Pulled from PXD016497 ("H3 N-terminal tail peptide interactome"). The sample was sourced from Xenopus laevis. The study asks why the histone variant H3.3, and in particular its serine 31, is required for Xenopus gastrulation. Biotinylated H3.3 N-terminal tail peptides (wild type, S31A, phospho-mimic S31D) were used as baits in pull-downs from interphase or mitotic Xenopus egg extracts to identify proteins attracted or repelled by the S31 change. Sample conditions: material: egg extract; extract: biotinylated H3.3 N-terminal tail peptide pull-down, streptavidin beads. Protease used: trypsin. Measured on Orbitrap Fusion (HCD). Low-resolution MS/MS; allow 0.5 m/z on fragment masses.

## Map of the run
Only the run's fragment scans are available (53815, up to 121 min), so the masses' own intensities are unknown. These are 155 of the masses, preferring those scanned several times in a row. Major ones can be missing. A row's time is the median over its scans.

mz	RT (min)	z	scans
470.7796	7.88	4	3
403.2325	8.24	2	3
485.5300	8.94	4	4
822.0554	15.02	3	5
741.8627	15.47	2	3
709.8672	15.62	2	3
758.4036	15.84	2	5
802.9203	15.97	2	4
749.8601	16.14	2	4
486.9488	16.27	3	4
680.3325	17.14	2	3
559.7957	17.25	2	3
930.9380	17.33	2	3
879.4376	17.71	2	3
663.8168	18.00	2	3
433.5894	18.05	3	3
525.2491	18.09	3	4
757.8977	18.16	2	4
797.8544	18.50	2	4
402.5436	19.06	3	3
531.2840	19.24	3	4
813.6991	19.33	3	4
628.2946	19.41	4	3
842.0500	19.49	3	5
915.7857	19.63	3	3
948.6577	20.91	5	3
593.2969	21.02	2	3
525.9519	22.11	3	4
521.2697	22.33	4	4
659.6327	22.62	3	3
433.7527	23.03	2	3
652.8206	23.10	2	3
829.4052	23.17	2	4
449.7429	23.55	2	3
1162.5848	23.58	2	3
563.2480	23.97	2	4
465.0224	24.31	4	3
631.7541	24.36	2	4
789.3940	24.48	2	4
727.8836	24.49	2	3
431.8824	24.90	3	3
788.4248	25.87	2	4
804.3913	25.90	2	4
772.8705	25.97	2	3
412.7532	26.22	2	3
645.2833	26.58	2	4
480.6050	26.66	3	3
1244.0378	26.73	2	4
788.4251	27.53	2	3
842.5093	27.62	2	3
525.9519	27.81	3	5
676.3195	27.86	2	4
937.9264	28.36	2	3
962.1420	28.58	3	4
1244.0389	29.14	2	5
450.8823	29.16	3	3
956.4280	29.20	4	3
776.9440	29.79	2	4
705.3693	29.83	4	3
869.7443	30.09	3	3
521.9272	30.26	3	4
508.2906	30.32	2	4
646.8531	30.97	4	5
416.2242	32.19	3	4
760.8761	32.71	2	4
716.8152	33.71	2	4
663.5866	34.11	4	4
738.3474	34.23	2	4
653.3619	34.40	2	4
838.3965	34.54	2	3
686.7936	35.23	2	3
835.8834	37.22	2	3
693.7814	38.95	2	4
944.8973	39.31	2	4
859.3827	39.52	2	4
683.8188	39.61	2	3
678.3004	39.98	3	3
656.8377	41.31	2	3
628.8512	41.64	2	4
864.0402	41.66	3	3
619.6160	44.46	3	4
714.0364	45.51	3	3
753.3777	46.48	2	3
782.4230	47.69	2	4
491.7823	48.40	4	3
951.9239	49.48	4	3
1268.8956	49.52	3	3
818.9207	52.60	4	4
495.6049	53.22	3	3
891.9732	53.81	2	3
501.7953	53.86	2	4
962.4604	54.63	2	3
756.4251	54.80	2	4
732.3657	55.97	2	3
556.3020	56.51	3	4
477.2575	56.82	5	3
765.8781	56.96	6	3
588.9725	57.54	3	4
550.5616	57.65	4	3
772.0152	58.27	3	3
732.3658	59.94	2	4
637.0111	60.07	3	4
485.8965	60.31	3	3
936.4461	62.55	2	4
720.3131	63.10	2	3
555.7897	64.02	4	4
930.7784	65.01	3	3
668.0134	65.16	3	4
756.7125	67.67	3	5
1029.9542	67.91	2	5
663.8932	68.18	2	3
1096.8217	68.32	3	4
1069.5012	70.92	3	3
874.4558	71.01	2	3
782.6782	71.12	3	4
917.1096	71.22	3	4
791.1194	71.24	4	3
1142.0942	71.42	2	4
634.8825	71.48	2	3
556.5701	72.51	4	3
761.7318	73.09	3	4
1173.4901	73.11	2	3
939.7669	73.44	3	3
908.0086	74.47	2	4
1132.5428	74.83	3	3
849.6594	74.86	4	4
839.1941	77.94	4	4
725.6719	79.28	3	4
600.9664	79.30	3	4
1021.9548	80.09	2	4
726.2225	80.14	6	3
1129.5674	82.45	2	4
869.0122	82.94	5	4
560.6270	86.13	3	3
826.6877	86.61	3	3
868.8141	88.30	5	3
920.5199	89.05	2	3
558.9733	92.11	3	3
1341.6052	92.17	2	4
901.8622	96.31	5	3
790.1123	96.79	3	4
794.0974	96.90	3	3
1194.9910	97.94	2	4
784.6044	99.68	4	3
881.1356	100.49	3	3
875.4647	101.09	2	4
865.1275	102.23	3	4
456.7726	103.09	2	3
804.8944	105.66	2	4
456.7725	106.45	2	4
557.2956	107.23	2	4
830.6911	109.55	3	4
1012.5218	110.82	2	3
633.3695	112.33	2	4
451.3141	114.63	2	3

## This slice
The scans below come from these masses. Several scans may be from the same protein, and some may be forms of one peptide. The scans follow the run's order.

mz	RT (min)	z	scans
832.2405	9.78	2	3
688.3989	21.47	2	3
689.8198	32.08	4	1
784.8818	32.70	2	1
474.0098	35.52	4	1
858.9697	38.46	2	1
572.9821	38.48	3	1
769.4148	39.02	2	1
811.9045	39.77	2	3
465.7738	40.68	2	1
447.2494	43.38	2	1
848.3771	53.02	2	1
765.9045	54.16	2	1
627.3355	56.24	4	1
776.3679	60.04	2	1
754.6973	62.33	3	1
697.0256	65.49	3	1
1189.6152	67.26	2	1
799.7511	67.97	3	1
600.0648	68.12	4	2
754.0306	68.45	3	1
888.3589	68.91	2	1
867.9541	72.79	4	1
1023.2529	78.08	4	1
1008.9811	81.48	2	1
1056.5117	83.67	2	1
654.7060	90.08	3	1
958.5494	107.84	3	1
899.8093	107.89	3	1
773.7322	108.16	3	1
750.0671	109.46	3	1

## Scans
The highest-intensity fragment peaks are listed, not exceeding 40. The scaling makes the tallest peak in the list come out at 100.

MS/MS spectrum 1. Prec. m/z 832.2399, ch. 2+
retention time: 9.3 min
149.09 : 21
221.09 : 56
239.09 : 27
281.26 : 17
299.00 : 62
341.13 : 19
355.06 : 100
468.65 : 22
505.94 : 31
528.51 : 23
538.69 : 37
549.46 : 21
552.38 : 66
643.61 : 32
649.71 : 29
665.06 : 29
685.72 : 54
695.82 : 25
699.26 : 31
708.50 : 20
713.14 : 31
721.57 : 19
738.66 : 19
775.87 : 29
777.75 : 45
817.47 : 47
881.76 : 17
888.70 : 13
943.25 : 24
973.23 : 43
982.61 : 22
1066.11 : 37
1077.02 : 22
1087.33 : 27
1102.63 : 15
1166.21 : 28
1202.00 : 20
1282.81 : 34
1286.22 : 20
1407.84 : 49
Suggested sequence: no peptide assigned

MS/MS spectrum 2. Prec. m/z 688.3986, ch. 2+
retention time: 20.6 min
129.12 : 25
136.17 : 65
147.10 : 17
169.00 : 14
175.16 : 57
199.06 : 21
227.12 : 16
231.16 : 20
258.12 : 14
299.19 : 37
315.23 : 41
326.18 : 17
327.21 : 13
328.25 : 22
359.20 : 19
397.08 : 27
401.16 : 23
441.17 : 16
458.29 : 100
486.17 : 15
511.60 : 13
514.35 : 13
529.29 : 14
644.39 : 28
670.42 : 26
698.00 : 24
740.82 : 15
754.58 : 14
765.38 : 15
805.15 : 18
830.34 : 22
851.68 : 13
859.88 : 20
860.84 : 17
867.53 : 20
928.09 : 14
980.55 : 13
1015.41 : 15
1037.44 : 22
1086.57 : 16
Suggested sequence: no peptide assigned

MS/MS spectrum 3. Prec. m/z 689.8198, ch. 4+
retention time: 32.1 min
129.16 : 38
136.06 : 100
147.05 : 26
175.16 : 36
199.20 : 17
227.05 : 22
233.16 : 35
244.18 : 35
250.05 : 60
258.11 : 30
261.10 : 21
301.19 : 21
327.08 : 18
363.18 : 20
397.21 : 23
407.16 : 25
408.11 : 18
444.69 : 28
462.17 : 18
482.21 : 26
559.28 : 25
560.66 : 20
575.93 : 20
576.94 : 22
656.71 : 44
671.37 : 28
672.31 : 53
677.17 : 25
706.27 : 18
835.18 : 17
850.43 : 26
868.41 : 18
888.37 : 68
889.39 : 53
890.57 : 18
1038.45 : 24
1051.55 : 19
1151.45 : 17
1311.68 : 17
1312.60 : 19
Suggested sequence: NYQNDGYPHQPMPYYPQQKPYK
Confidence in the match: possible
From: Maternal B9.15 protein (P40745), if the peptide is right
Peak labels: 129.16 is y1-H2O, 136.06 is Y immonium, 147.05 is y1, 250.05 is a2, 407.16 is y3, 444.69 is y7 2+, 656.71 is y10 2+, 888.37 is y7, 1038.45 is b17-H2O 2+, 1051.55 is y8, 1311.68 is y10, 1312.60 is y21-H2O 2+

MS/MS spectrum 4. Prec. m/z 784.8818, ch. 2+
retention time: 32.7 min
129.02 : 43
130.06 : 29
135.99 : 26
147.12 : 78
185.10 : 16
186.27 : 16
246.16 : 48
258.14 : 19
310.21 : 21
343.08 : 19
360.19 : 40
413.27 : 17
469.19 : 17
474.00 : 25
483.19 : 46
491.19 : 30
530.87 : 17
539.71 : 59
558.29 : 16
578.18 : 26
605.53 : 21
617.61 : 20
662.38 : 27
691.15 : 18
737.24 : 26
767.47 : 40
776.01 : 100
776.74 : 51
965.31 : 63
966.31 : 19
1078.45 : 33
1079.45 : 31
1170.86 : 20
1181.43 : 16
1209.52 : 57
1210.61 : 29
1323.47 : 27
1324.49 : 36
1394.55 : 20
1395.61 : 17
Suggested sequence: QMREYQELMNVK
Confidence in the match: probable
From: a variant or close relative of Keratin, type II cytoskeletal 8 (P08776)
Peak labels: 129.02 is y1-H2O, 135.99 is Y immonium, 147.12 is y1, 246.16 is y2, 343.08 is y3-NH3, 360.19 is y3, 483.19 is b7 2+, 491.19 is y4, 530.87 is b8-H2O 2+, 539.71 is b8 2+, 605.53 is b9 2+, 662.38 is b10 2+, 691.15 is b5-NH3, 776.01 is parent-H2O 2+, 776.74 is parent-NH3 2+, 965.31 is b7, 966.31 is b7 iso1, 1078.45 is b8, 1209.52 is b9, 1210.61 is b9 iso1, 1323.47 is b10

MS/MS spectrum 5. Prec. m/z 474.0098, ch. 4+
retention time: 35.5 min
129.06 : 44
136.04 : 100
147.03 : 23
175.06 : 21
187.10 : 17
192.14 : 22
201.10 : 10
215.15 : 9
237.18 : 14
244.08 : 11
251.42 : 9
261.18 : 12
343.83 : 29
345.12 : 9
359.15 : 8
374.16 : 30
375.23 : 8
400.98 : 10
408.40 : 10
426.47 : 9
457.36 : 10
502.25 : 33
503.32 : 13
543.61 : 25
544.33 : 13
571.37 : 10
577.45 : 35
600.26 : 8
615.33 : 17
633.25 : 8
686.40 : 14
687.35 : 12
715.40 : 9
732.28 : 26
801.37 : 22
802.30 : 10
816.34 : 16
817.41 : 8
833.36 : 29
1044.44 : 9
Suggested sequence: YTTRLQSEIDALKAQR
Confidence in the match: confident
From: Keratin, type II cytoskeletal 8 (P08776) (or a close relative)
Peak labels: 136.04 is Y immonium, 175.06 is y1, 343.83 is y6 2+, 374.16 is y3, 375.23 is y3 iso1, 502.25 is y4, 503.32 is y4 iso1, 543.61 is y14 3+, 577.45 is y15 3+, 615.33 is y5, 686.40 is y6, 801.37 is y7, 802.30 is y7 iso1, 833.36 is b7-NH3

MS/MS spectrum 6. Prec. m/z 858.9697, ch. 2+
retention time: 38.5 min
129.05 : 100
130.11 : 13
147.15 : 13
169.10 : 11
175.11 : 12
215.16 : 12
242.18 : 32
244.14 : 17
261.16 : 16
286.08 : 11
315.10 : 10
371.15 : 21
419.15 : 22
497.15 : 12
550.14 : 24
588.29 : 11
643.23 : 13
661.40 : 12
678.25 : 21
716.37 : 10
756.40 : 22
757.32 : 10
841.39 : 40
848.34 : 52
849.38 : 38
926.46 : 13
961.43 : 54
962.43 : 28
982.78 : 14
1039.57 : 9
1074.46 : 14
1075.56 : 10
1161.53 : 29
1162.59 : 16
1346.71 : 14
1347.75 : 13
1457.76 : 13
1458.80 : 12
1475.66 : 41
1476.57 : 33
Suggested sequence: LKEGQSIIGLQMGTNK
Confidence in the match: confident
From: Transgelin (tagln2.L, A0A1L8FCQ5)
Peak labels: 129.05 is y1-H2O, 147.15 is y1, 242.18 is b2, 244.14 is y2-NH3, 261.16 is y2, 371.15 is b3, 419.15 is y4, 550.14 is y5, 643.23 is b6, 678.25 is y6, 756.40 is b7, 757.32 is b7 iso1, 841.39 is a8, 848.34 is y8, 926.46 is b9, 961.43 is y9, 962.43 is y9 iso1, 1039.57 is b10, 1074.46 is y10, 1075.56 is y10 iso1, 1161.53 is y11, 1162.59 is y11 iso1, 1346.71 is y13, 1347.75 is y13 iso1, 1457.76 is y14-H2O, 1458.80 is y14-H2O iso1, 1475.66 is y14, 1476.57 is y14 iso1

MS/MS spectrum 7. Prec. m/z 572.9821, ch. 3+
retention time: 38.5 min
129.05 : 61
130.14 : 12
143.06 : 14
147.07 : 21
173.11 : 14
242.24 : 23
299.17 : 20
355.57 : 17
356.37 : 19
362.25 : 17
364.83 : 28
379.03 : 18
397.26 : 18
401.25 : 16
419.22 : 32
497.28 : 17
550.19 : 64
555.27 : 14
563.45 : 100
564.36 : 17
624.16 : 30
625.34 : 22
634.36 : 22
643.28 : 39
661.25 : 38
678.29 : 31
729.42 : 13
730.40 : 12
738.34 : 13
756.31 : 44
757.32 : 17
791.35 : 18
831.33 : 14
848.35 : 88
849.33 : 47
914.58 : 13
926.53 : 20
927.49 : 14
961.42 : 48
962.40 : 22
Same neutral mass as scan 6, in a different charge state and at about the same time. The peaks in common include that scan's b7, b9, y1, y4, y5, y6, y8 and y9.
Suggested sequence: LKEGQSIIGLQMGTNK
Confidence in the match: confident
From: Transgelin (tagln2.L, A0A1L8FCQ5)
Peak labels: 129.05 is y1-H2O, 147.07 is y1, 242.24 is b2, 362.25 is y3, 401.25 is y4-H2O, 419.22 is y4, 550.19 is y5, 643.28 is b6, 661.25 is y6-NH3, 678.29 is y6, 738.34 is y14 2+ or b7-H2O, 756.31 is b7, 757.32 is b7 iso1, 791.35 is y7, 831.33 is y8-NH3, 848.35 is y8, 849.33 is y8 iso1, 926.53 is b9, 927.49 is b9 iso1, 961.42 is y9, 962.40 is y9 iso1

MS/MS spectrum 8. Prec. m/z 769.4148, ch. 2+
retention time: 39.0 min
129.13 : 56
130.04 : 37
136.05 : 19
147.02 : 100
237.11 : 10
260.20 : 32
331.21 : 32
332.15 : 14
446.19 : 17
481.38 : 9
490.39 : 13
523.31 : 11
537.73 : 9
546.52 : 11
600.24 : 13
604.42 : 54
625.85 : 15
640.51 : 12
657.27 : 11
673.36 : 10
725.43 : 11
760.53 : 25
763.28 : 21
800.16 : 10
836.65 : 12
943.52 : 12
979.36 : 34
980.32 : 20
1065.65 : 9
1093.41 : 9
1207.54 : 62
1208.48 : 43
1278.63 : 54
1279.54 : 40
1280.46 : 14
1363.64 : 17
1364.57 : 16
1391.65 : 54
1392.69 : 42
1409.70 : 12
Against scan 5, this peptide measures about 355.20 Da lighter. Shifted by that mass: scan 5's y4 to 147.02 (y1 here), y5 to 260.20 (y2 here), y6 to 331.21 (y3 here), y7 to 446.19 (y4 here).
Suggested sequence: YTTRLQSEIDALK
Confidence in the match: confident
From: Keratin, type II cytoskeletal 8 (P08776) (or a close relative)
Peak labels: 129.13 is y1-H2O, 147.02 is y1, 237.11 is a2, 260.20 is y2, 331.21 is y3, 446.19 is y4, 490.39 is b8 2+, 604.42 is b10 2+, 760.53 is parent-H2O 2+, 763.28 is b6, 979.36 is b8, 980.32 is b8 iso1, 1207.54 is b10, 1208.48 is b10 iso1, 1278.63 is b11, 1279.54 is b11 iso1, 1363.64 is a12, 1391.65 is b12, 1392.69 is b12 iso1

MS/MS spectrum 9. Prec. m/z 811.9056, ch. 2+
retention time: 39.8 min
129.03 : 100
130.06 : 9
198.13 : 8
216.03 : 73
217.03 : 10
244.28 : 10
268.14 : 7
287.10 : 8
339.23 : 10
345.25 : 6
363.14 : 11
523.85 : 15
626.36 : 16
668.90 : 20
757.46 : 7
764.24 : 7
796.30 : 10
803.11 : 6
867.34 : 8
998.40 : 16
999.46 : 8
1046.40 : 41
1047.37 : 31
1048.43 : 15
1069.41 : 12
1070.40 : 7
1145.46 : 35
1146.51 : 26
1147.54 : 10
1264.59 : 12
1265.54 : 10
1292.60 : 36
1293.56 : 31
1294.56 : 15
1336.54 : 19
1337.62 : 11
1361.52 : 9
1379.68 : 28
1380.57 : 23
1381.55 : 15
Suggested sequence: DGRVLSESSDVFSKP
Confidence in the match: probable
From: Keratin, type II cytoskeletal 8 (P08776) (or a close relative)
Peak labels: 244.28 is y2, 523.85 is b10 2+, 757.46 is b7, 803.11 is parent-H2O 2+, 1046.40 is b10, 1047.37 is b10 iso1, 1145.46 is b11, 1146.51 is b11 iso1, 1264.59 is a12, 1292.60 is b12, 1293.56 is b12 iso1, 1361.52 is b13-H2O, 1379.68 is b13, 1380.57 is b13 iso1

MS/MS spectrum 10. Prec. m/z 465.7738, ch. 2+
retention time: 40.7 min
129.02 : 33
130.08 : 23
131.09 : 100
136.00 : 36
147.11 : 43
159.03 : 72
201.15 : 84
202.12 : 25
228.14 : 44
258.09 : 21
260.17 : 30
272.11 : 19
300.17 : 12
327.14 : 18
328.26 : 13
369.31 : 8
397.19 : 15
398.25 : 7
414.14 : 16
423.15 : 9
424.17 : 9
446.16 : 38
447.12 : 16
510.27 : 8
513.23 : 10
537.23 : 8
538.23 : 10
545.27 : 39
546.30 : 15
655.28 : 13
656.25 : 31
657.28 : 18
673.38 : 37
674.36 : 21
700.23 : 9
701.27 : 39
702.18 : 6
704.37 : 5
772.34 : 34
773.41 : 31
Suggested sequence: SAVQVWLK
Confidence in the match: confident
From: Transgelin (tagln2.L, A0A1L8FCQ5)
Peak labels: 129.02 is y1-H2O, 131.09 is a2, 147.11 is y1, 258.09 is b3, 260.17 is y2, 369.31 is b4-NH3, 446.16 is y3, 545.27 is y4, 546.30 is y4 iso1, 673.38 is y5, 674.36 is y5 iso1, 772.34 is y6

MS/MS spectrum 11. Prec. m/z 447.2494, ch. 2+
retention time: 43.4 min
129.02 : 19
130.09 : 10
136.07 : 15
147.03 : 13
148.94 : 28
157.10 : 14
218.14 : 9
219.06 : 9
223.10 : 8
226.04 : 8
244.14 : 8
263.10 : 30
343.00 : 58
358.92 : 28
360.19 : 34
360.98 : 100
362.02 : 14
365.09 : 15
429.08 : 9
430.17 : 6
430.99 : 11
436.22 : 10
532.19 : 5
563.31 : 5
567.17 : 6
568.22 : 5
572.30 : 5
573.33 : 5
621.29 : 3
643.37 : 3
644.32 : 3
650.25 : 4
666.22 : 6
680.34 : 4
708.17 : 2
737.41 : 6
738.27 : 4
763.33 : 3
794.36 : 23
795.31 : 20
Suggested sequence: VGGLMAFAK
Confidence in the match: confident
From: DNA polymerase (XELAEV_18036194mg, A0A974CIC7)
Peak labels: 129.02 is a2 or y1-H2O, 147.03 is y1, 157.10 is b2, 218.14 is y2, 219.06 is y4 2+, 365.09 is y3, 436.22 is y4, 567.17 is y5, 680.34 is y6, 737.41 is y7, 794.36 is y8

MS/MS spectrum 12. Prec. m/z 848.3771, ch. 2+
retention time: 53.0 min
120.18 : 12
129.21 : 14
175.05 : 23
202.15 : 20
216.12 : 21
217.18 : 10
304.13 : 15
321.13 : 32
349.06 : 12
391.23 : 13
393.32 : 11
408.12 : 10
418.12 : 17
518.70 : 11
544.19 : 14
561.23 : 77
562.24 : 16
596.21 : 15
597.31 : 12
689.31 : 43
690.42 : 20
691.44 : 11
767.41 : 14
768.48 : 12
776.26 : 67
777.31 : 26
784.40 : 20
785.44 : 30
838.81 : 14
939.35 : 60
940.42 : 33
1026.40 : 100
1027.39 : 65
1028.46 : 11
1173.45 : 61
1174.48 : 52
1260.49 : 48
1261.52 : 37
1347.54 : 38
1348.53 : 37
Suggested sequence: SGGFSSFSYSGAPMASR
Confidence in the match: confident
From: Keratin, type II cytoskeletal 8 (P08776) (or a close relative)
Peak labels: 120.18 is F immonium, 175.05 is y1, 202.15 is b3, 321.13 is a4, 349.06 is b4, 408.12 is a5, 418.12 is b5-H2O, 544.19 is y5-NH3, 561.23 is y5, 562.24 is y5 iso1, 689.31 is y7, 690.42 is y7 iso1, 767.41 is y15-H2O 2+, 776.26 is y8, 777.31 is y8 iso1, 939.35 is y9, 940.42 is y9 iso1, 1026.40 is y10, 1027.39 is y10 iso1, 1173.45 is y11, 1174.48 is y11 iso1, 1260.49 is y12, 1261.52 is y12 iso1, 1347.54 is y13, 1348.53 is y13 iso1

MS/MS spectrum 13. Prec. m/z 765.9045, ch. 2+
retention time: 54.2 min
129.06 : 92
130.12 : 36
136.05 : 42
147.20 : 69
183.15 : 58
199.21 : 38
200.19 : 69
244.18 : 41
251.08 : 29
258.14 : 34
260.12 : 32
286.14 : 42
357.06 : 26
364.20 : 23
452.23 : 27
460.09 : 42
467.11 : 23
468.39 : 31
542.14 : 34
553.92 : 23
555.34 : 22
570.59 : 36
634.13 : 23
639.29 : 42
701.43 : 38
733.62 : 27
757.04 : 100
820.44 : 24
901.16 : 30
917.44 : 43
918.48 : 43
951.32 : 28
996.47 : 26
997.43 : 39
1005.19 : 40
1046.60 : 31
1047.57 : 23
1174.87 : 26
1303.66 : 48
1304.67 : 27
Suggested sequence: QVEQESELQSLIK
Confidence in the match: confident
From: Kinesin-like protein KIF15-A (kif15-a, Q91785)
Peak labels: 129.06 is y1-H2O, 147.20 is y1, 200.19 is a2, 260.12 is y2, 357.06 is b3, 460.09 is y4, 467.11 is b4-H2O, 701.43 is y6, 757.04 is parent-H2O 2+, 917.44 is y8, 1046.60 is y9, 1047.57 is y9 iso1, 1174.87 is y10, 1303.66 is y11, 1304.67 is y11 iso1

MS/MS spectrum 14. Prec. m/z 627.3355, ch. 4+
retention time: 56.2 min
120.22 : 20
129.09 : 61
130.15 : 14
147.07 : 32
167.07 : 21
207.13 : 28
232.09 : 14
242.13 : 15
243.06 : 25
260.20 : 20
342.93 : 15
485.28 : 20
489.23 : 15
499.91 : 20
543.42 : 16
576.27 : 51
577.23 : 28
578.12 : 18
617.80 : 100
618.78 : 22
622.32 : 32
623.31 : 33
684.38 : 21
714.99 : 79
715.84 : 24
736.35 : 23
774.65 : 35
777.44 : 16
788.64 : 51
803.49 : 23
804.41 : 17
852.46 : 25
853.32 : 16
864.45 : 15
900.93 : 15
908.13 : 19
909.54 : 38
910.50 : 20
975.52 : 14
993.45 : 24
Suggested sequence: KLLEGEESRLESGFQNLSIQTK
Confidence in the match: probable
From: Keratin, type II cytoskeletal 8 (P08776) (or a close relative)
Peak labels: 120.22 is F immonium, 129.09 is y1-H2O, 147.07 is y1, 242.13 is b2, 489.23 is y4, 576.27 is y5, 714.99 is b13 2+, 788.64 is b14 2+, 803.49 is y7, 852.46 is b15 2+, 909.54 is b16 2+

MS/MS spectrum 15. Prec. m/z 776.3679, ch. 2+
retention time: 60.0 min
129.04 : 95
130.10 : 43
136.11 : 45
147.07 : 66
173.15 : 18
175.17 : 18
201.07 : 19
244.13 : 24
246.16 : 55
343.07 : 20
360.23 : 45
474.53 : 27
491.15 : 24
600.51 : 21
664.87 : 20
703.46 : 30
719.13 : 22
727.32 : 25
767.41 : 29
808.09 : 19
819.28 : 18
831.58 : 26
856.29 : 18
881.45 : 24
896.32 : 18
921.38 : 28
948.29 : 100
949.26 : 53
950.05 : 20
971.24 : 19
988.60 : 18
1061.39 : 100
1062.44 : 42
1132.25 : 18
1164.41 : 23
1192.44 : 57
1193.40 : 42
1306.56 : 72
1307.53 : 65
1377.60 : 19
Against scan 4, the neutral mass is about 17.03 Da lighter. Shared peaks include that scan's y1, y2, y3 and y4. Moved by the same mass: that scan's b7 to 948.29, b8 to 1061.39, b9 to 1192.44, b10 to 1306.56.
Suggested sequence: [Gln->pyro-Glu]-QMREYQELMNVK
Confidence in the match: confident
From: a variant or close relative of Keratin, type II cytoskeletal 8 (P08776)
Peak labels: 129.04 is y1-H2O, 136.11 is Y immonium, 147.07 is y1, 246.16 is y2, 343.07 is y3-NH3, 360.23 is y3, 491.15 is y4, 703.46 is b11 2+, 767.41 is parent-H2O 2+, 819.28 is b6, 948.29 is b7, 949.26 is b7 iso1, 1061.39 is b8, 1062.44 is b8 iso1, 1192.44 is b9, 1193.40 is b9 iso1, 1306.56 is b10, 1307.53 is b10 iso1, 1377.60 is a11

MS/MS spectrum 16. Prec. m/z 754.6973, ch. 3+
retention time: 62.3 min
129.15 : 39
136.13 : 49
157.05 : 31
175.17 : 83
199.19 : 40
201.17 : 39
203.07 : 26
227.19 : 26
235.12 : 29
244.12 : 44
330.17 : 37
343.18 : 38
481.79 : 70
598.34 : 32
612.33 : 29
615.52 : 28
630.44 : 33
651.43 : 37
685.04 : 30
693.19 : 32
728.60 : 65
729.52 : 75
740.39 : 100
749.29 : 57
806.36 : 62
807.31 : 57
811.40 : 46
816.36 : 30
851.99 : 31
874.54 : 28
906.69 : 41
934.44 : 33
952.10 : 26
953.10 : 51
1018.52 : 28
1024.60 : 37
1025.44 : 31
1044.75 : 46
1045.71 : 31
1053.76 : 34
Suggested sequence: TTRSNMDSMFEAYIGNLRR
Confidence in the match: confident
From: a variant or close relative of Keratin, type II cytoskeletal 8 (P08776)
Peak labels: 136.13 is Y immonium, 175.17 is y1, 203.07 is b2, 615.52 is y5, 728.60 is y6, 806.36 is b7, 851.99 is y14 2+, 874.54 is y7-NH3, 1024.60 is b9, 1044.75 is b18 2+

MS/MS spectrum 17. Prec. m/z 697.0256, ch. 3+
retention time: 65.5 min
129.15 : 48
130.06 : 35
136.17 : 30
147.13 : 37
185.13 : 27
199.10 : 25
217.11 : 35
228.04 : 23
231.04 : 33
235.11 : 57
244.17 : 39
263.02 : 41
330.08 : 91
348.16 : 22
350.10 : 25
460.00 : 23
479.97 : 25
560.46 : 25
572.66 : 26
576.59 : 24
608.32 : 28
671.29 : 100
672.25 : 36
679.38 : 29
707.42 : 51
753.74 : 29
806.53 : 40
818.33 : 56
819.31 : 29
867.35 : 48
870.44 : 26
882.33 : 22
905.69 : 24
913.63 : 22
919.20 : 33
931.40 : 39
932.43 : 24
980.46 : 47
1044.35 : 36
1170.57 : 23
Suggested sequence: FDSFSNKDQTLVVQFSVK
Confidence in the match: confident
From: Calreticulin (calr.S, Q7ZXY3)
Peak labels: 129.15 is y1-H2O, 147.13 is y1, 235.11 is a2, 263.02 is b2, 350.10 is b3, 608.32 is y5, 707.42 is y6, 753.74 is y13 2+, 806.53 is y7, 913.63 is b16-H2O 2+, 1170.57 is b10

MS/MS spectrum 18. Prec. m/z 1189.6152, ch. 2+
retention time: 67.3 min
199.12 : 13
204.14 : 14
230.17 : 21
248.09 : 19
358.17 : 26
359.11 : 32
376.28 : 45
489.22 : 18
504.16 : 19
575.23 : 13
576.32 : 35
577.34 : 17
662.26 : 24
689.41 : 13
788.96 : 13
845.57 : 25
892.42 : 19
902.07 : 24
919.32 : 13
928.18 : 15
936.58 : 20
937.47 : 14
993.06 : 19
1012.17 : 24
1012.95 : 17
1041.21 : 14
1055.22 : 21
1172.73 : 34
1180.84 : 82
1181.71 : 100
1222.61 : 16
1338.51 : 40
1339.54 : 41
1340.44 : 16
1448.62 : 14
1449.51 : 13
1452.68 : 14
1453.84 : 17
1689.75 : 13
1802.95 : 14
Suggested sequence: LLEGEESRLESGFQNLSIQTK
Confidence in the match: probable
From: Keratin, type II cytoskeletal 8 (P08776) (or a close relative)
Peak labels: 199.12 is a2, 230.17 is y2-H2O, 248.09 is y2, 358.17 is y3-H2O, 359.11 is y3-NH3, 376.28 is y3, 489.22 is y4, 576.32 is y5, 577.34 is y5 iso1, 689.41 is y6, 845.57 is b15 2+ or y15-H2O 2+, 902.07 is b16 2+, 919.32 is y16 2+, 1012.17 is y18 2+, 1180.84 is parent-H2O 2+, 1222.61 is y11, 1689.75 is b15, 1802.95 is b16

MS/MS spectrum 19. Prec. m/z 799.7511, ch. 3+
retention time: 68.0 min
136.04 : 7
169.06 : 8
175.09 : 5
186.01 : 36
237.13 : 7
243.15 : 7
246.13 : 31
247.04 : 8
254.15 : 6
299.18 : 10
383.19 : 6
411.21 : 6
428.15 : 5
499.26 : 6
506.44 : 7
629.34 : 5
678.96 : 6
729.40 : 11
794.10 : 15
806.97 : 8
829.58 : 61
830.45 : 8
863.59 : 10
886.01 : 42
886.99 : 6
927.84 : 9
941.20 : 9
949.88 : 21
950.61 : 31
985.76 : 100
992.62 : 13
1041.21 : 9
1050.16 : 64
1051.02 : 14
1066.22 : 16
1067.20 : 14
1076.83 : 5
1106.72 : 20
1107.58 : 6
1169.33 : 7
Suggested sequence: ANLEAQIAEAEERGELALKDAR
Confidence in the match: confident
From: Keratin, type II cytoskeletal 8 (P08776) (or a close relative)
Peak labels: 169.06 is b2-NH3, 175.09 is y1, 186.01 is b2, 246.13 is y2, 299.18 is b3, 411.21 is b4-NH3, 428.15 is b4, 499.26 is b5, 506.44 is b10 2+, 629.34 is y11 2+, 729.40 is y13 2+, 829.58 is y15 2+, 886.01 is y16 2+, 941.20 is y17-H2O 2+, 949.88 is y17 2+, 985.76 is y18 2+, 1041.21 is y19-H2O 2+, 1050.16 is y19 2+, 1076.83 is b20 2+, 1106.72 is y20 2+

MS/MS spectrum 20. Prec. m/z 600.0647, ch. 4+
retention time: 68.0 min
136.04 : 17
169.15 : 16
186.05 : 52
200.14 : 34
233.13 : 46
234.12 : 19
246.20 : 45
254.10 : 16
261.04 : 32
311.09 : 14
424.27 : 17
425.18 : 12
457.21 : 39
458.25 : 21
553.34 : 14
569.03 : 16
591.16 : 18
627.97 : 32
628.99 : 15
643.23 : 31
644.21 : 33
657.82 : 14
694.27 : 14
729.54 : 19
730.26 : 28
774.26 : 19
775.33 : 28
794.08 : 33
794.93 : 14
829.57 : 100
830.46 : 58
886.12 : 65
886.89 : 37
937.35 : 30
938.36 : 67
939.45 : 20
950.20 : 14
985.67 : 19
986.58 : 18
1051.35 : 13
The same neutral mass as scan 19, at another charge and at about the same time. The peaks in common include that scan's b2, y2, y13 2+, y15 2+, y16 2+, y17 2+ and y18 2+.
Suggested sequence: ANLEAQIAEAEERGELALKDAR
Confidence in the match: confident
From: Keratin, type II cytoskeletal 8 (P08776) (or a close relative)
Peak labels: 169.15 is b2-NH3, 186.05 is b2, 246.20 is y2, 553.34 is y15 3+, 591.16 is y16 3+, 694.27 is y12 2+, 729.54 is y13 2+, 794.08 is y14 2+, 829.57 is y15 2+, 886.12 is y16 2+, 950.20 is y17 2+, 985.67 is y18 2+

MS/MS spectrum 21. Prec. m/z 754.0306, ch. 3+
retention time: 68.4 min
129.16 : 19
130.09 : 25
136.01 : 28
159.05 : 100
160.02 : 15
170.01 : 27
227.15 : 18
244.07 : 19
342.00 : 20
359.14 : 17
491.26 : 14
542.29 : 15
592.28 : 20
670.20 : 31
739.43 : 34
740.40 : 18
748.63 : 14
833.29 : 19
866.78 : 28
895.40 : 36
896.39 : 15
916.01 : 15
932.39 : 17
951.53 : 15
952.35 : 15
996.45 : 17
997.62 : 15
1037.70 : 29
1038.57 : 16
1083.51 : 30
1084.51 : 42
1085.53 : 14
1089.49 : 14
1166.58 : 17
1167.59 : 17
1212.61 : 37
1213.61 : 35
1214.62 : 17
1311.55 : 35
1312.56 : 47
Suggested sequence: WGDAGAEYVVESTGVFTTKDK
Confidence in the match: confident
From: Glyceraldehyde-3-phosphate dehydrogenase (gapdh.L, Q8AY70)
Peak labels: 130.09 is y1-NH3, 136.01 is Y immonium, 159.05 is W immonium, 244.07 is b2, 359.14 is b3, 491.26 is y4, 542.29 is y10 2+, 592.28 is y5, 739.43 is y6, 740.40 is y6 iso1, 833.29 is b8-NH3, 895.40 is y8, 896.39 is y8 iso1, 916.01 is y17 2+, 951.53 is y18 2+, 996.45 is y9, 1037.70 is y20 2+, 1083.51 is y10, 1212.61 is y11, 1213.61 is y11 iso1, 1311.55 is y12

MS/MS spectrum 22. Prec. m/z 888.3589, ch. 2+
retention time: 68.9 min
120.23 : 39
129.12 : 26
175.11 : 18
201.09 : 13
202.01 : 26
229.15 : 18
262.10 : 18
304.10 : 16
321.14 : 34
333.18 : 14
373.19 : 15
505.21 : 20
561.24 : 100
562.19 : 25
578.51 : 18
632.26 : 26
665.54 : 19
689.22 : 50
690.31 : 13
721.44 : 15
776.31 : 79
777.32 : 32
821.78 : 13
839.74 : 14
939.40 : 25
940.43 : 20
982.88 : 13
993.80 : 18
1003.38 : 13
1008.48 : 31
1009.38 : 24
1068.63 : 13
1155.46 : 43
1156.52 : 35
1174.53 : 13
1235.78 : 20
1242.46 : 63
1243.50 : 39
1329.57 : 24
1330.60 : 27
Compared with scan 12, the neutral mass is about 79.96 Da heavier. Shared peaks include that scan's b3, y1, y5, y7, y8 and y9.
Suggested sequence: SGGFSSFS[Phospho]YSGAPMASR
Confidence in the match: likely
Lower-ranked matches: SGGFSS[Phospho]FSYSGAPMASR (unlikely)
The peaks do not settle the modification site.
From: Keratin, type II cytoskeletal 8 (P08776) (or a close relative)
Peak labels (top candidate): 120.23 is F immonium, 175.11 is y1, 202.01 is b3, 262.10 is y2, 321.14 is a4, 333.18 is y3, 505.21 is b6-H2O, 561.24 is y5, 562.19 is y5 iso1, 578.51 is y11-H3PO4 2+, 632.26 is y6, 665.54 is y13-H3PO4 2+, 689.22 is y7, 690.31 is y7 iso1, 776.31 is y8, 777.32 is y8 iso1, 839.74 is parent-H3PO4 2+, 939.40 is y9, 1008.48 is y10-H3PO4, 1009.38 is y10-H3PO4 iso1, 1155.46 is y11-H3PO4, 1156.52 is y11-H3PO4 iso1, 1242.46 is y12-H3PO4, 1243.50 is y12-H3PO4 iso1, 1329.57 is y13-H3PO4

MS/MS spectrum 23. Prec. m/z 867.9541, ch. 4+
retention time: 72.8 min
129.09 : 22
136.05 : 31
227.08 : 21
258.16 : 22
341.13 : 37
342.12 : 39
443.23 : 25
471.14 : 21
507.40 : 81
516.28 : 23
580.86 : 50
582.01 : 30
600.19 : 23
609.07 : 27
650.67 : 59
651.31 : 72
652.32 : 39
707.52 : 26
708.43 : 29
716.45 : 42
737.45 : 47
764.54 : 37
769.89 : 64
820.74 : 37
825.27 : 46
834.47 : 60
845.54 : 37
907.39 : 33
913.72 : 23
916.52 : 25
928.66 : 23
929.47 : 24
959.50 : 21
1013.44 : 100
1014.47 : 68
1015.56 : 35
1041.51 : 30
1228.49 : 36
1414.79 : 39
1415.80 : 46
Suggested sequence: ASALAEHVKPVVVIPNETPEDEEPAESLVEIR isolated at M+1
Confidence in the match: probable
From: Huntingtin-interacting protein 1-related protein (XELAEV_18010617mg, A0A974DUG8)
Peak labels: 341.13 is b7 2+, 507.40 is y9 2+, 516.28 is y4, 651.31 is b13 2+, 716.45 is y6, 845.54 is y7, 907.39 is b9, 913.72 is y16-NH3 2+, 916.52 is y8, 928.66 is b18 2+, 1013.44 is y9, 1014.47 is y9 iso1, 1041.51 is b20 2+, 1228.49 is b23 2+, 1414.79 is b14

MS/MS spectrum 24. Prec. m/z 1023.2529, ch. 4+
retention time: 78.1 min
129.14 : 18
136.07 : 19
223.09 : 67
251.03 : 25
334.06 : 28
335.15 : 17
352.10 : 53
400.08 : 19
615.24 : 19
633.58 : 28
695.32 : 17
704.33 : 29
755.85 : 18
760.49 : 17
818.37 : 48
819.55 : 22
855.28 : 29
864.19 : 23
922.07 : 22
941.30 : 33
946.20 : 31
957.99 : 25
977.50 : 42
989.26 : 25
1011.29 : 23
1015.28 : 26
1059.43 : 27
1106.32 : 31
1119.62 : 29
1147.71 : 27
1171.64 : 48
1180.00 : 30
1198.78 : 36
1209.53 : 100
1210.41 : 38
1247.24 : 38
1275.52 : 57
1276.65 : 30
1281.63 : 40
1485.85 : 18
Suggested sequence: SYTLNAVSFHFLQEQKEDVQHSIITDLQNGNEQTR
Confidence in the match: probable
From: DNA polymerase (XELAEV_18036194mg, A0A974CIC7)
Peak labels: 136.07 is Y immonium, 223.09 is a2, 251.03 is b2, 334.06 is b3-H2O, 352.10 is b3, 695.32 is y12 2+, 704.33 is y6, 818.37 is y7, 946.20 is y8, 1011.29 is b26 3+, 1059.43 is y9, 1147.71 is y29 3+, 1171.64 is y30 3+, 1209.53 is y31 3+, 1247.24 is y32 3+, 1275.52 is y11, 1276.65 is y11 iso1, 1485.85 is y25 2+

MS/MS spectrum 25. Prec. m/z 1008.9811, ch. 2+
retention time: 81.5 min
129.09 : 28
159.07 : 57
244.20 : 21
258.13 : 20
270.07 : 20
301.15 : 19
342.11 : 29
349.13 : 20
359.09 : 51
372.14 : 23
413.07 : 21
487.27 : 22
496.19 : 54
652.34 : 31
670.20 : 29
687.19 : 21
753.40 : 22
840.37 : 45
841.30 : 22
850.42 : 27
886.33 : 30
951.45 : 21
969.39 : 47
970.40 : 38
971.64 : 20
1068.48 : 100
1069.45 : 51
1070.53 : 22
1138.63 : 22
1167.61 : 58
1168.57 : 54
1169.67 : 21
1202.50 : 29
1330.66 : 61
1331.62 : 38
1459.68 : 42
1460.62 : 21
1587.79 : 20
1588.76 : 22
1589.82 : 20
Against scan 21, this peptide measures about 243.12 Da lighter. Shared peaks include that scan's b2 and b3. Shifted by that mass: scan 21's y5 to 349.13 (y3 here), y6 to 496.19 (y4 here), y8 to 652.34 (y6 here), y9 to 753.40 (y7 here), y10 to 840.37 (y8 here).
Suggested sequence: WGDAGAEYVVESTGVFTTK
Confidence in the match: confident
From: Glyceraldehyde-3-phosphate dehydrogenase (gapdh.L, Q8AY70)
Peak labels: 129.09 is y1-H2O, 244.20 is b2, 342.11 is b3-NH3, 349.13 is y3, 359.09 is b3, 413.07 is b4-NH3, 487.27 is b5, 496.19 is y4, 652.34 is y6, 670.20 is b7-NH3, 687.19 is b7, 753.40 is y7, 840.37 is y8, 841.30 is y8 iso1, 850.42 is b8, 951.45 is y9-H2O, 969.39 is y9, 1068.48 is y10, 1069.45 is y10 iso1, 1167.61 is y11, 1168.57 is y11 iso1, 1330.66 is y12, 1331.62 is y12 iso1, 1459.68 is y13, 1460.62 is y13 iso1, 1587.79 is y15, 1588.76 is y15 iso1

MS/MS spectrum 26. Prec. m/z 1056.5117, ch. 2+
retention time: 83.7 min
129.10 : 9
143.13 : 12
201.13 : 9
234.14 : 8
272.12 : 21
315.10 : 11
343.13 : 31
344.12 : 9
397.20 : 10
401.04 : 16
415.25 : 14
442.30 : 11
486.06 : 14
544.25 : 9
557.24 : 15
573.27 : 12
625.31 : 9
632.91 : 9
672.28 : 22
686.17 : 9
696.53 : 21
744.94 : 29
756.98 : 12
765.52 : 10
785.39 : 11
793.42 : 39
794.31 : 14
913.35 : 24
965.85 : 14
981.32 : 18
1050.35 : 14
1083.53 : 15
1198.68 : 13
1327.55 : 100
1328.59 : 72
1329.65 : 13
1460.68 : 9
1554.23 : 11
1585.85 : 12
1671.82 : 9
Suggested sequence: AAEAVDDIPFGITSSDAAFSK
Confidence in the match: confident
From: Protein disulfide-isomerase (p4hb.S, Q7SY98)
Peak labels: 129.10 is y1-H2O, 143.13 is b2, 234.14 is y2, 272.12 is b3, 315.10 is a4, 343.13 is b4, 442.30 is b5, 557.24 is b6, 672.28 is b7, 785.39 is b8, 913.35 is y9, 1083.53 is y11, 1327.55 is y13, 1328.59 is y13 iso1

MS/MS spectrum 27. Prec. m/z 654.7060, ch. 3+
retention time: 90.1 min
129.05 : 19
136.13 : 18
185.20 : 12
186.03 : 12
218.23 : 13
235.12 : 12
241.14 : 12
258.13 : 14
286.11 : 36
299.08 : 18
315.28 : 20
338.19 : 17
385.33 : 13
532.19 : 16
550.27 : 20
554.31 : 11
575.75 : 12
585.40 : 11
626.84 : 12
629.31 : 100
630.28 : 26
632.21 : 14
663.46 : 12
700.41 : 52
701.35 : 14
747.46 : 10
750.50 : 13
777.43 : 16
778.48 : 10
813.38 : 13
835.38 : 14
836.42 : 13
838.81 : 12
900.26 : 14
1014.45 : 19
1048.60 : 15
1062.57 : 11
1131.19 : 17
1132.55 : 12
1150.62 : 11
Suggested sequence: DGIVLSHLINSLAPNSIAK
Confidence in the match: confident
From: Transgelin (tagln2.L, A0A1L8FCQ5)
Peak labels: 129.05 is y1-H2O, 218.23 is y2, 258.13 is a3, 286.11 is b3, 315.28 is y6 2+, 385.33 is b4, 532.19 is y5, 575.75 is b11 2+, 585.40 is b6, 629.31 is y6, 630.28 is y6 iso1, 632.21 is b12 2+, 700.41 is y7, 701.35 is y7 iso1, 813.38 is y8, 835.38 is b8, 838.81 is y16 2+, 900.26 is y9 or b18-NH3 2+, 1014.45 is y10, 1062.57 is b10

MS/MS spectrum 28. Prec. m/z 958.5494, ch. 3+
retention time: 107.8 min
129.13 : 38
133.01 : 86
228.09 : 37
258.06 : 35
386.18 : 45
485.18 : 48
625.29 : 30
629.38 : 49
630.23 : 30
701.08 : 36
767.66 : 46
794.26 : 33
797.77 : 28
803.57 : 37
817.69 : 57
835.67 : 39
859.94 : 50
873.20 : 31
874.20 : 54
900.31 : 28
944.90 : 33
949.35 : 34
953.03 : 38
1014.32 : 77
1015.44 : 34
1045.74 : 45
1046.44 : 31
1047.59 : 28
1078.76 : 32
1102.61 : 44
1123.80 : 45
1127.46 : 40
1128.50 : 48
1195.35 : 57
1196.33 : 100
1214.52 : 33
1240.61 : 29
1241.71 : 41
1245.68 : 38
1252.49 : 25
Suggested sequence: SAVQVWLKDGIVLSHLINSLAPNSIAK
Confidence in the match: probable
From: Transgelin (tagln2.L, A0A1L8FCQ5)
Peak labels: 258.06 is b3, 386.18 is b4, 485.18 is b5, 629.38 is y6, 817.69 is b15 2+, 874.20 is b16 2+, 900.31 is y9, 1014.32 is y10, 1015.44 is y10 iso1, 1045.74 is y20 2+, 1102.61 is y21 2+, 1127.46 is y11, 1195.35 is y22 2+, 1240.61 is y12

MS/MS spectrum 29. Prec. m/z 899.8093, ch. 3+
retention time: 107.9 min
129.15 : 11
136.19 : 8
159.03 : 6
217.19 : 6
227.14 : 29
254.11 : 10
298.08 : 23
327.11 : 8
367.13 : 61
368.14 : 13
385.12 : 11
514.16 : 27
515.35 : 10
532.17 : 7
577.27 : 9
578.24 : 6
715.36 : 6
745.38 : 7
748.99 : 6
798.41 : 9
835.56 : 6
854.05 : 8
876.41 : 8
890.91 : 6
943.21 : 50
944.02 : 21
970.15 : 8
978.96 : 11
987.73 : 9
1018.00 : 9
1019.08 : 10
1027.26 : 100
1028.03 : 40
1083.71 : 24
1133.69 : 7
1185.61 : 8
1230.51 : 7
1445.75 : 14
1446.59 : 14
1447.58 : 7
Suggested sequence: [Acetyl]-ALASFLPAPTQLSQDQLEAEEKLR
Confidence in the match: probable
From: SNW domain-containing protein 1 (snw1.L, A0A8J0TKF2)
Peak labels: 227.14 is b2, 298.08 is b3, 367.13 is b4-H2O, 368.14 is b4-H2O iso1, 385.12 is b4, 514.16 is b5-H2O, 515.35 is b5-H2O iso1, 532.17 is b5, 745.38 is y6, 943.21 is y16 2+, 978.96 is y17 2+, 987.73 is y8, 1018.00 is y18-H2O 2+, 1027.26 is y18 2+, 1083.71 is y19 2+, 1230.51 is y10, 1445.75 is y12, 1446.59 is y12 iso1

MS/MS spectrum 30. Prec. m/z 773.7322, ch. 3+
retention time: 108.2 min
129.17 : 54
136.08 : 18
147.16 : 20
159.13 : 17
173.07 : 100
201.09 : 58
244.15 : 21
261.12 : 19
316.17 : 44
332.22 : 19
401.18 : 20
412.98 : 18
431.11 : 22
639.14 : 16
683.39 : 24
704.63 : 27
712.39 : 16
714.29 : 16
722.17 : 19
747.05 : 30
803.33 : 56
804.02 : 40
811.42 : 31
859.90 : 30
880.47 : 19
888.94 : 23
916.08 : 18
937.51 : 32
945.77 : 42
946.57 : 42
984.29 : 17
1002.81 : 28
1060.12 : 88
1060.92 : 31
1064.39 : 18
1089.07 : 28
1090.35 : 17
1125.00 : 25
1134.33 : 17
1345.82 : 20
Suggested sequence: SLDLDGIIAEVRAQYEDVANK
Confidence in the match: confident
From: Keratin, type II cytoskeletal 8 (P08776) (or a close relative)
Peak labels: 129.17 is y1-H2O, 136.08 is Y immonium, 147.16 is y1, 173.07 is a2, 201.09 is b2, 244.15 is y2-NH3, 261.12 is y2, 316.17 is b3, 332.22 is y3, 401.18 is a4, 431.11 is y4, 714.29 is b7, 747.05 is y13 2+, 803.33 is y14 2+, 859.90 is y15 2+, 880.47 is b9-H2O, 888.94 is y16 2+, 945.77 is y17 2+, 1002.81 is y18 2+, 1060.12 is y19 2+

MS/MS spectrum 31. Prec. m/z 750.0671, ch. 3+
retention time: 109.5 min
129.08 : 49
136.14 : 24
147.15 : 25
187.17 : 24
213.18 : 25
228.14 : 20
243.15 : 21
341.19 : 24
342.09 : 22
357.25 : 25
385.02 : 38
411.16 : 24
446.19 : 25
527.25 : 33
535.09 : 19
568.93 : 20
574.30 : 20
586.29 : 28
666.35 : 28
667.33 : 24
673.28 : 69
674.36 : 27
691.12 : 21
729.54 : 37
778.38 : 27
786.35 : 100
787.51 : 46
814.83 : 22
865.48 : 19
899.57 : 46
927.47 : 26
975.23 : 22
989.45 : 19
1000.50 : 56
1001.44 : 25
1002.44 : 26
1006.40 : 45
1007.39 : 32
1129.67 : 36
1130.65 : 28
Suggested sequence: IDQKYDNELETILVQWIK
Confidence in the match: confident
From: Transgelin (tagln2.L, A0A1L8FCQ5)
Peak labels: 129.08 is y1-H2O, 136.14 is Y immonium, 147.15 is y1, 243.15 is b4 2+ or y2-NH3, 357.25 is b3, 446.19 is y3, 574.30 is y4, 666.35 is b11-H2O 2+, 673.28 is y5, 674.36 is y5 iso1, 786.35 is y6, 787.51 is y6 iso1, 899.57 is y7, 989.45 is b8-NH3, 1000.50 is y8, 1001.44 is y8 iso1, 1006.40 is b8, 1007.39 is b8 iso1, 1129.67 is y9, 1130.65 is y9 iso1

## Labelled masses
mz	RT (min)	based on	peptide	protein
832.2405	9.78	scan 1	no label	-
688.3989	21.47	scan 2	no label	-
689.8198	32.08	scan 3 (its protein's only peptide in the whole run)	NYQNDGYPHQPMPYYPQQKPYK (uncertain)	Maternal B9.15 protein (P40745), if the peptide is right (rests on one peptide)
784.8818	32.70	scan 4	QMREYQELMNVK	a variant or close relative of Keratin, type II cytoskeletal 8 (P08776)
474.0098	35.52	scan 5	YTTRLQSEIDALKAQR	Keratin, type II cytoskeletal 8 (P08776) (or a close relative)
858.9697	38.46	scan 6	LKEGQSIIGLQMGTNK	tagln2.L
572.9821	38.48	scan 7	LKEGQSIIGLQMGTNK	tagln2.L
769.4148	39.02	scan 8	YTTRLQSEIDALK	Keratin, type II cytoskeletal 8 (P08776) (or a close relative)
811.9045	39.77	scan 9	DGRVLSESSDVFSKP	Keratin, type II cytoskeletal 8 (P08776) (or a close relative)
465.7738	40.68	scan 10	SAVQVWLK	tagln2.L
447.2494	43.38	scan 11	VGGLMAFAK	DNA polymerase (A0A974CIC7)
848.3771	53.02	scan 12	SGGFSSFSYSGAPMASR	Keratin, type II cytoskeletal 8 (P08776) (or a close relative)
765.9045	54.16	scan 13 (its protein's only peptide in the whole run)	QVEQESELQSLIK	kif15-a (rests on one peptide)
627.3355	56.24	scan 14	KLLEGEESRLESGFQNLSIQTK	Keratin, type II cytoskeletal 8 (P08776) (or a close relative)
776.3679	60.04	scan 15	[Gln->pyro-Glu]-QMREYQELMNVK	a variant or close relative of Keratin, type II cytoskeletal 8 (P08776)
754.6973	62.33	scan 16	TTRSNMDSMFEAYIGNLRR	a variant or close relative of Keratin, type II cytoskeletal 8 (P08776)
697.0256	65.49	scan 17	FDSFSNKDQTLVVQFSVK	calr.S
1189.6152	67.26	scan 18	LLEGEESRLESGFQNLSIQTK	Keratin, type II cytoskeletal 8 (P08776) (or a close relative)
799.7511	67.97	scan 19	ANLEAQIAEAEERGELALKDAR	Keratin, type II cytoskeletal 8 (P08776) (or a close relative)
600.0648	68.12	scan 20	ANLEAQIAEAEERGELALKDAR	Keratin, type II cytoskeletal 8 (P08776) (or a close relative)
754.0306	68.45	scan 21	WGDAGAEYVVESTGVFTTKDK	gapdh.L
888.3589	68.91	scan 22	SGGFSSFS[Phospho]YSGAPMASR (site uncertain)	Keratin, type II cytoskeletal 8 (P08776) (or a close relative)
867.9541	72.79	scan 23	ASALAEHVKPVVVIPNETPEDEEPAESLVEIR isolated at M+1	Huntingtin-interacting protein 1-related protein (A0A974DUG8)
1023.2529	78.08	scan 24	SYTLNAVSFHFLQEQKEDVQHSIITDLQNGNEQTR	DNA polymerase (A0A974CIC7)
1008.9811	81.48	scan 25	WGDAGAEYVVESTGVFTTK	gapdh.L
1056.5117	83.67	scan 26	AAEAVDDIPFGITSSDAAFSK	p4hb.S
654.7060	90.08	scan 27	DGIVLSHLINSLAPNSIAK	tagln2.L
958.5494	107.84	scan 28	SAVQVWLKDGIVLSHLINSLAPNSIAK	tagln2.L
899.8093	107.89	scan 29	[Acetyl]-ALASFLPAPTQLSQDQLEAEEKLR	snw1.L
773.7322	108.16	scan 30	SLDLDGIIAEVRAQYEDVANK	Keratin, type II cytoskeletal 8 (P08776) (or a close relative)
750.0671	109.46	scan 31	IDQKYDNELETILVQWIK	tagln2.L

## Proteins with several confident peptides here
- Scans 4, 5, 8, 9, 12, 14, 15, 16, 18, 19, 20, 22 and 30: 10 peptides of Keratin, type II cytoskeletal 8 (P08776) or of its close relatives.
- Scans 6, 7, 10, 27, 28 and 31: 5 peptides of Transgelin (tagln2.L, A0A1L8FCQ5). These scans cover residues 18-35, 51-77 and 165-180 of its 197 residues.
- Scans 11 and 24: 2 peptides of DNA polymerase (XELAEV_18036194mg, A0A974CIC7). These scans cover residues 476-510 and 1004-1012 of its 1109 residues.
- Scans 21 and 25: 2 peptides of Glyceraldehyde-3-phosphate dehydrogenase (gapdh.L, Q8AY70). These scans cover residues 85-105 of its 333 residues.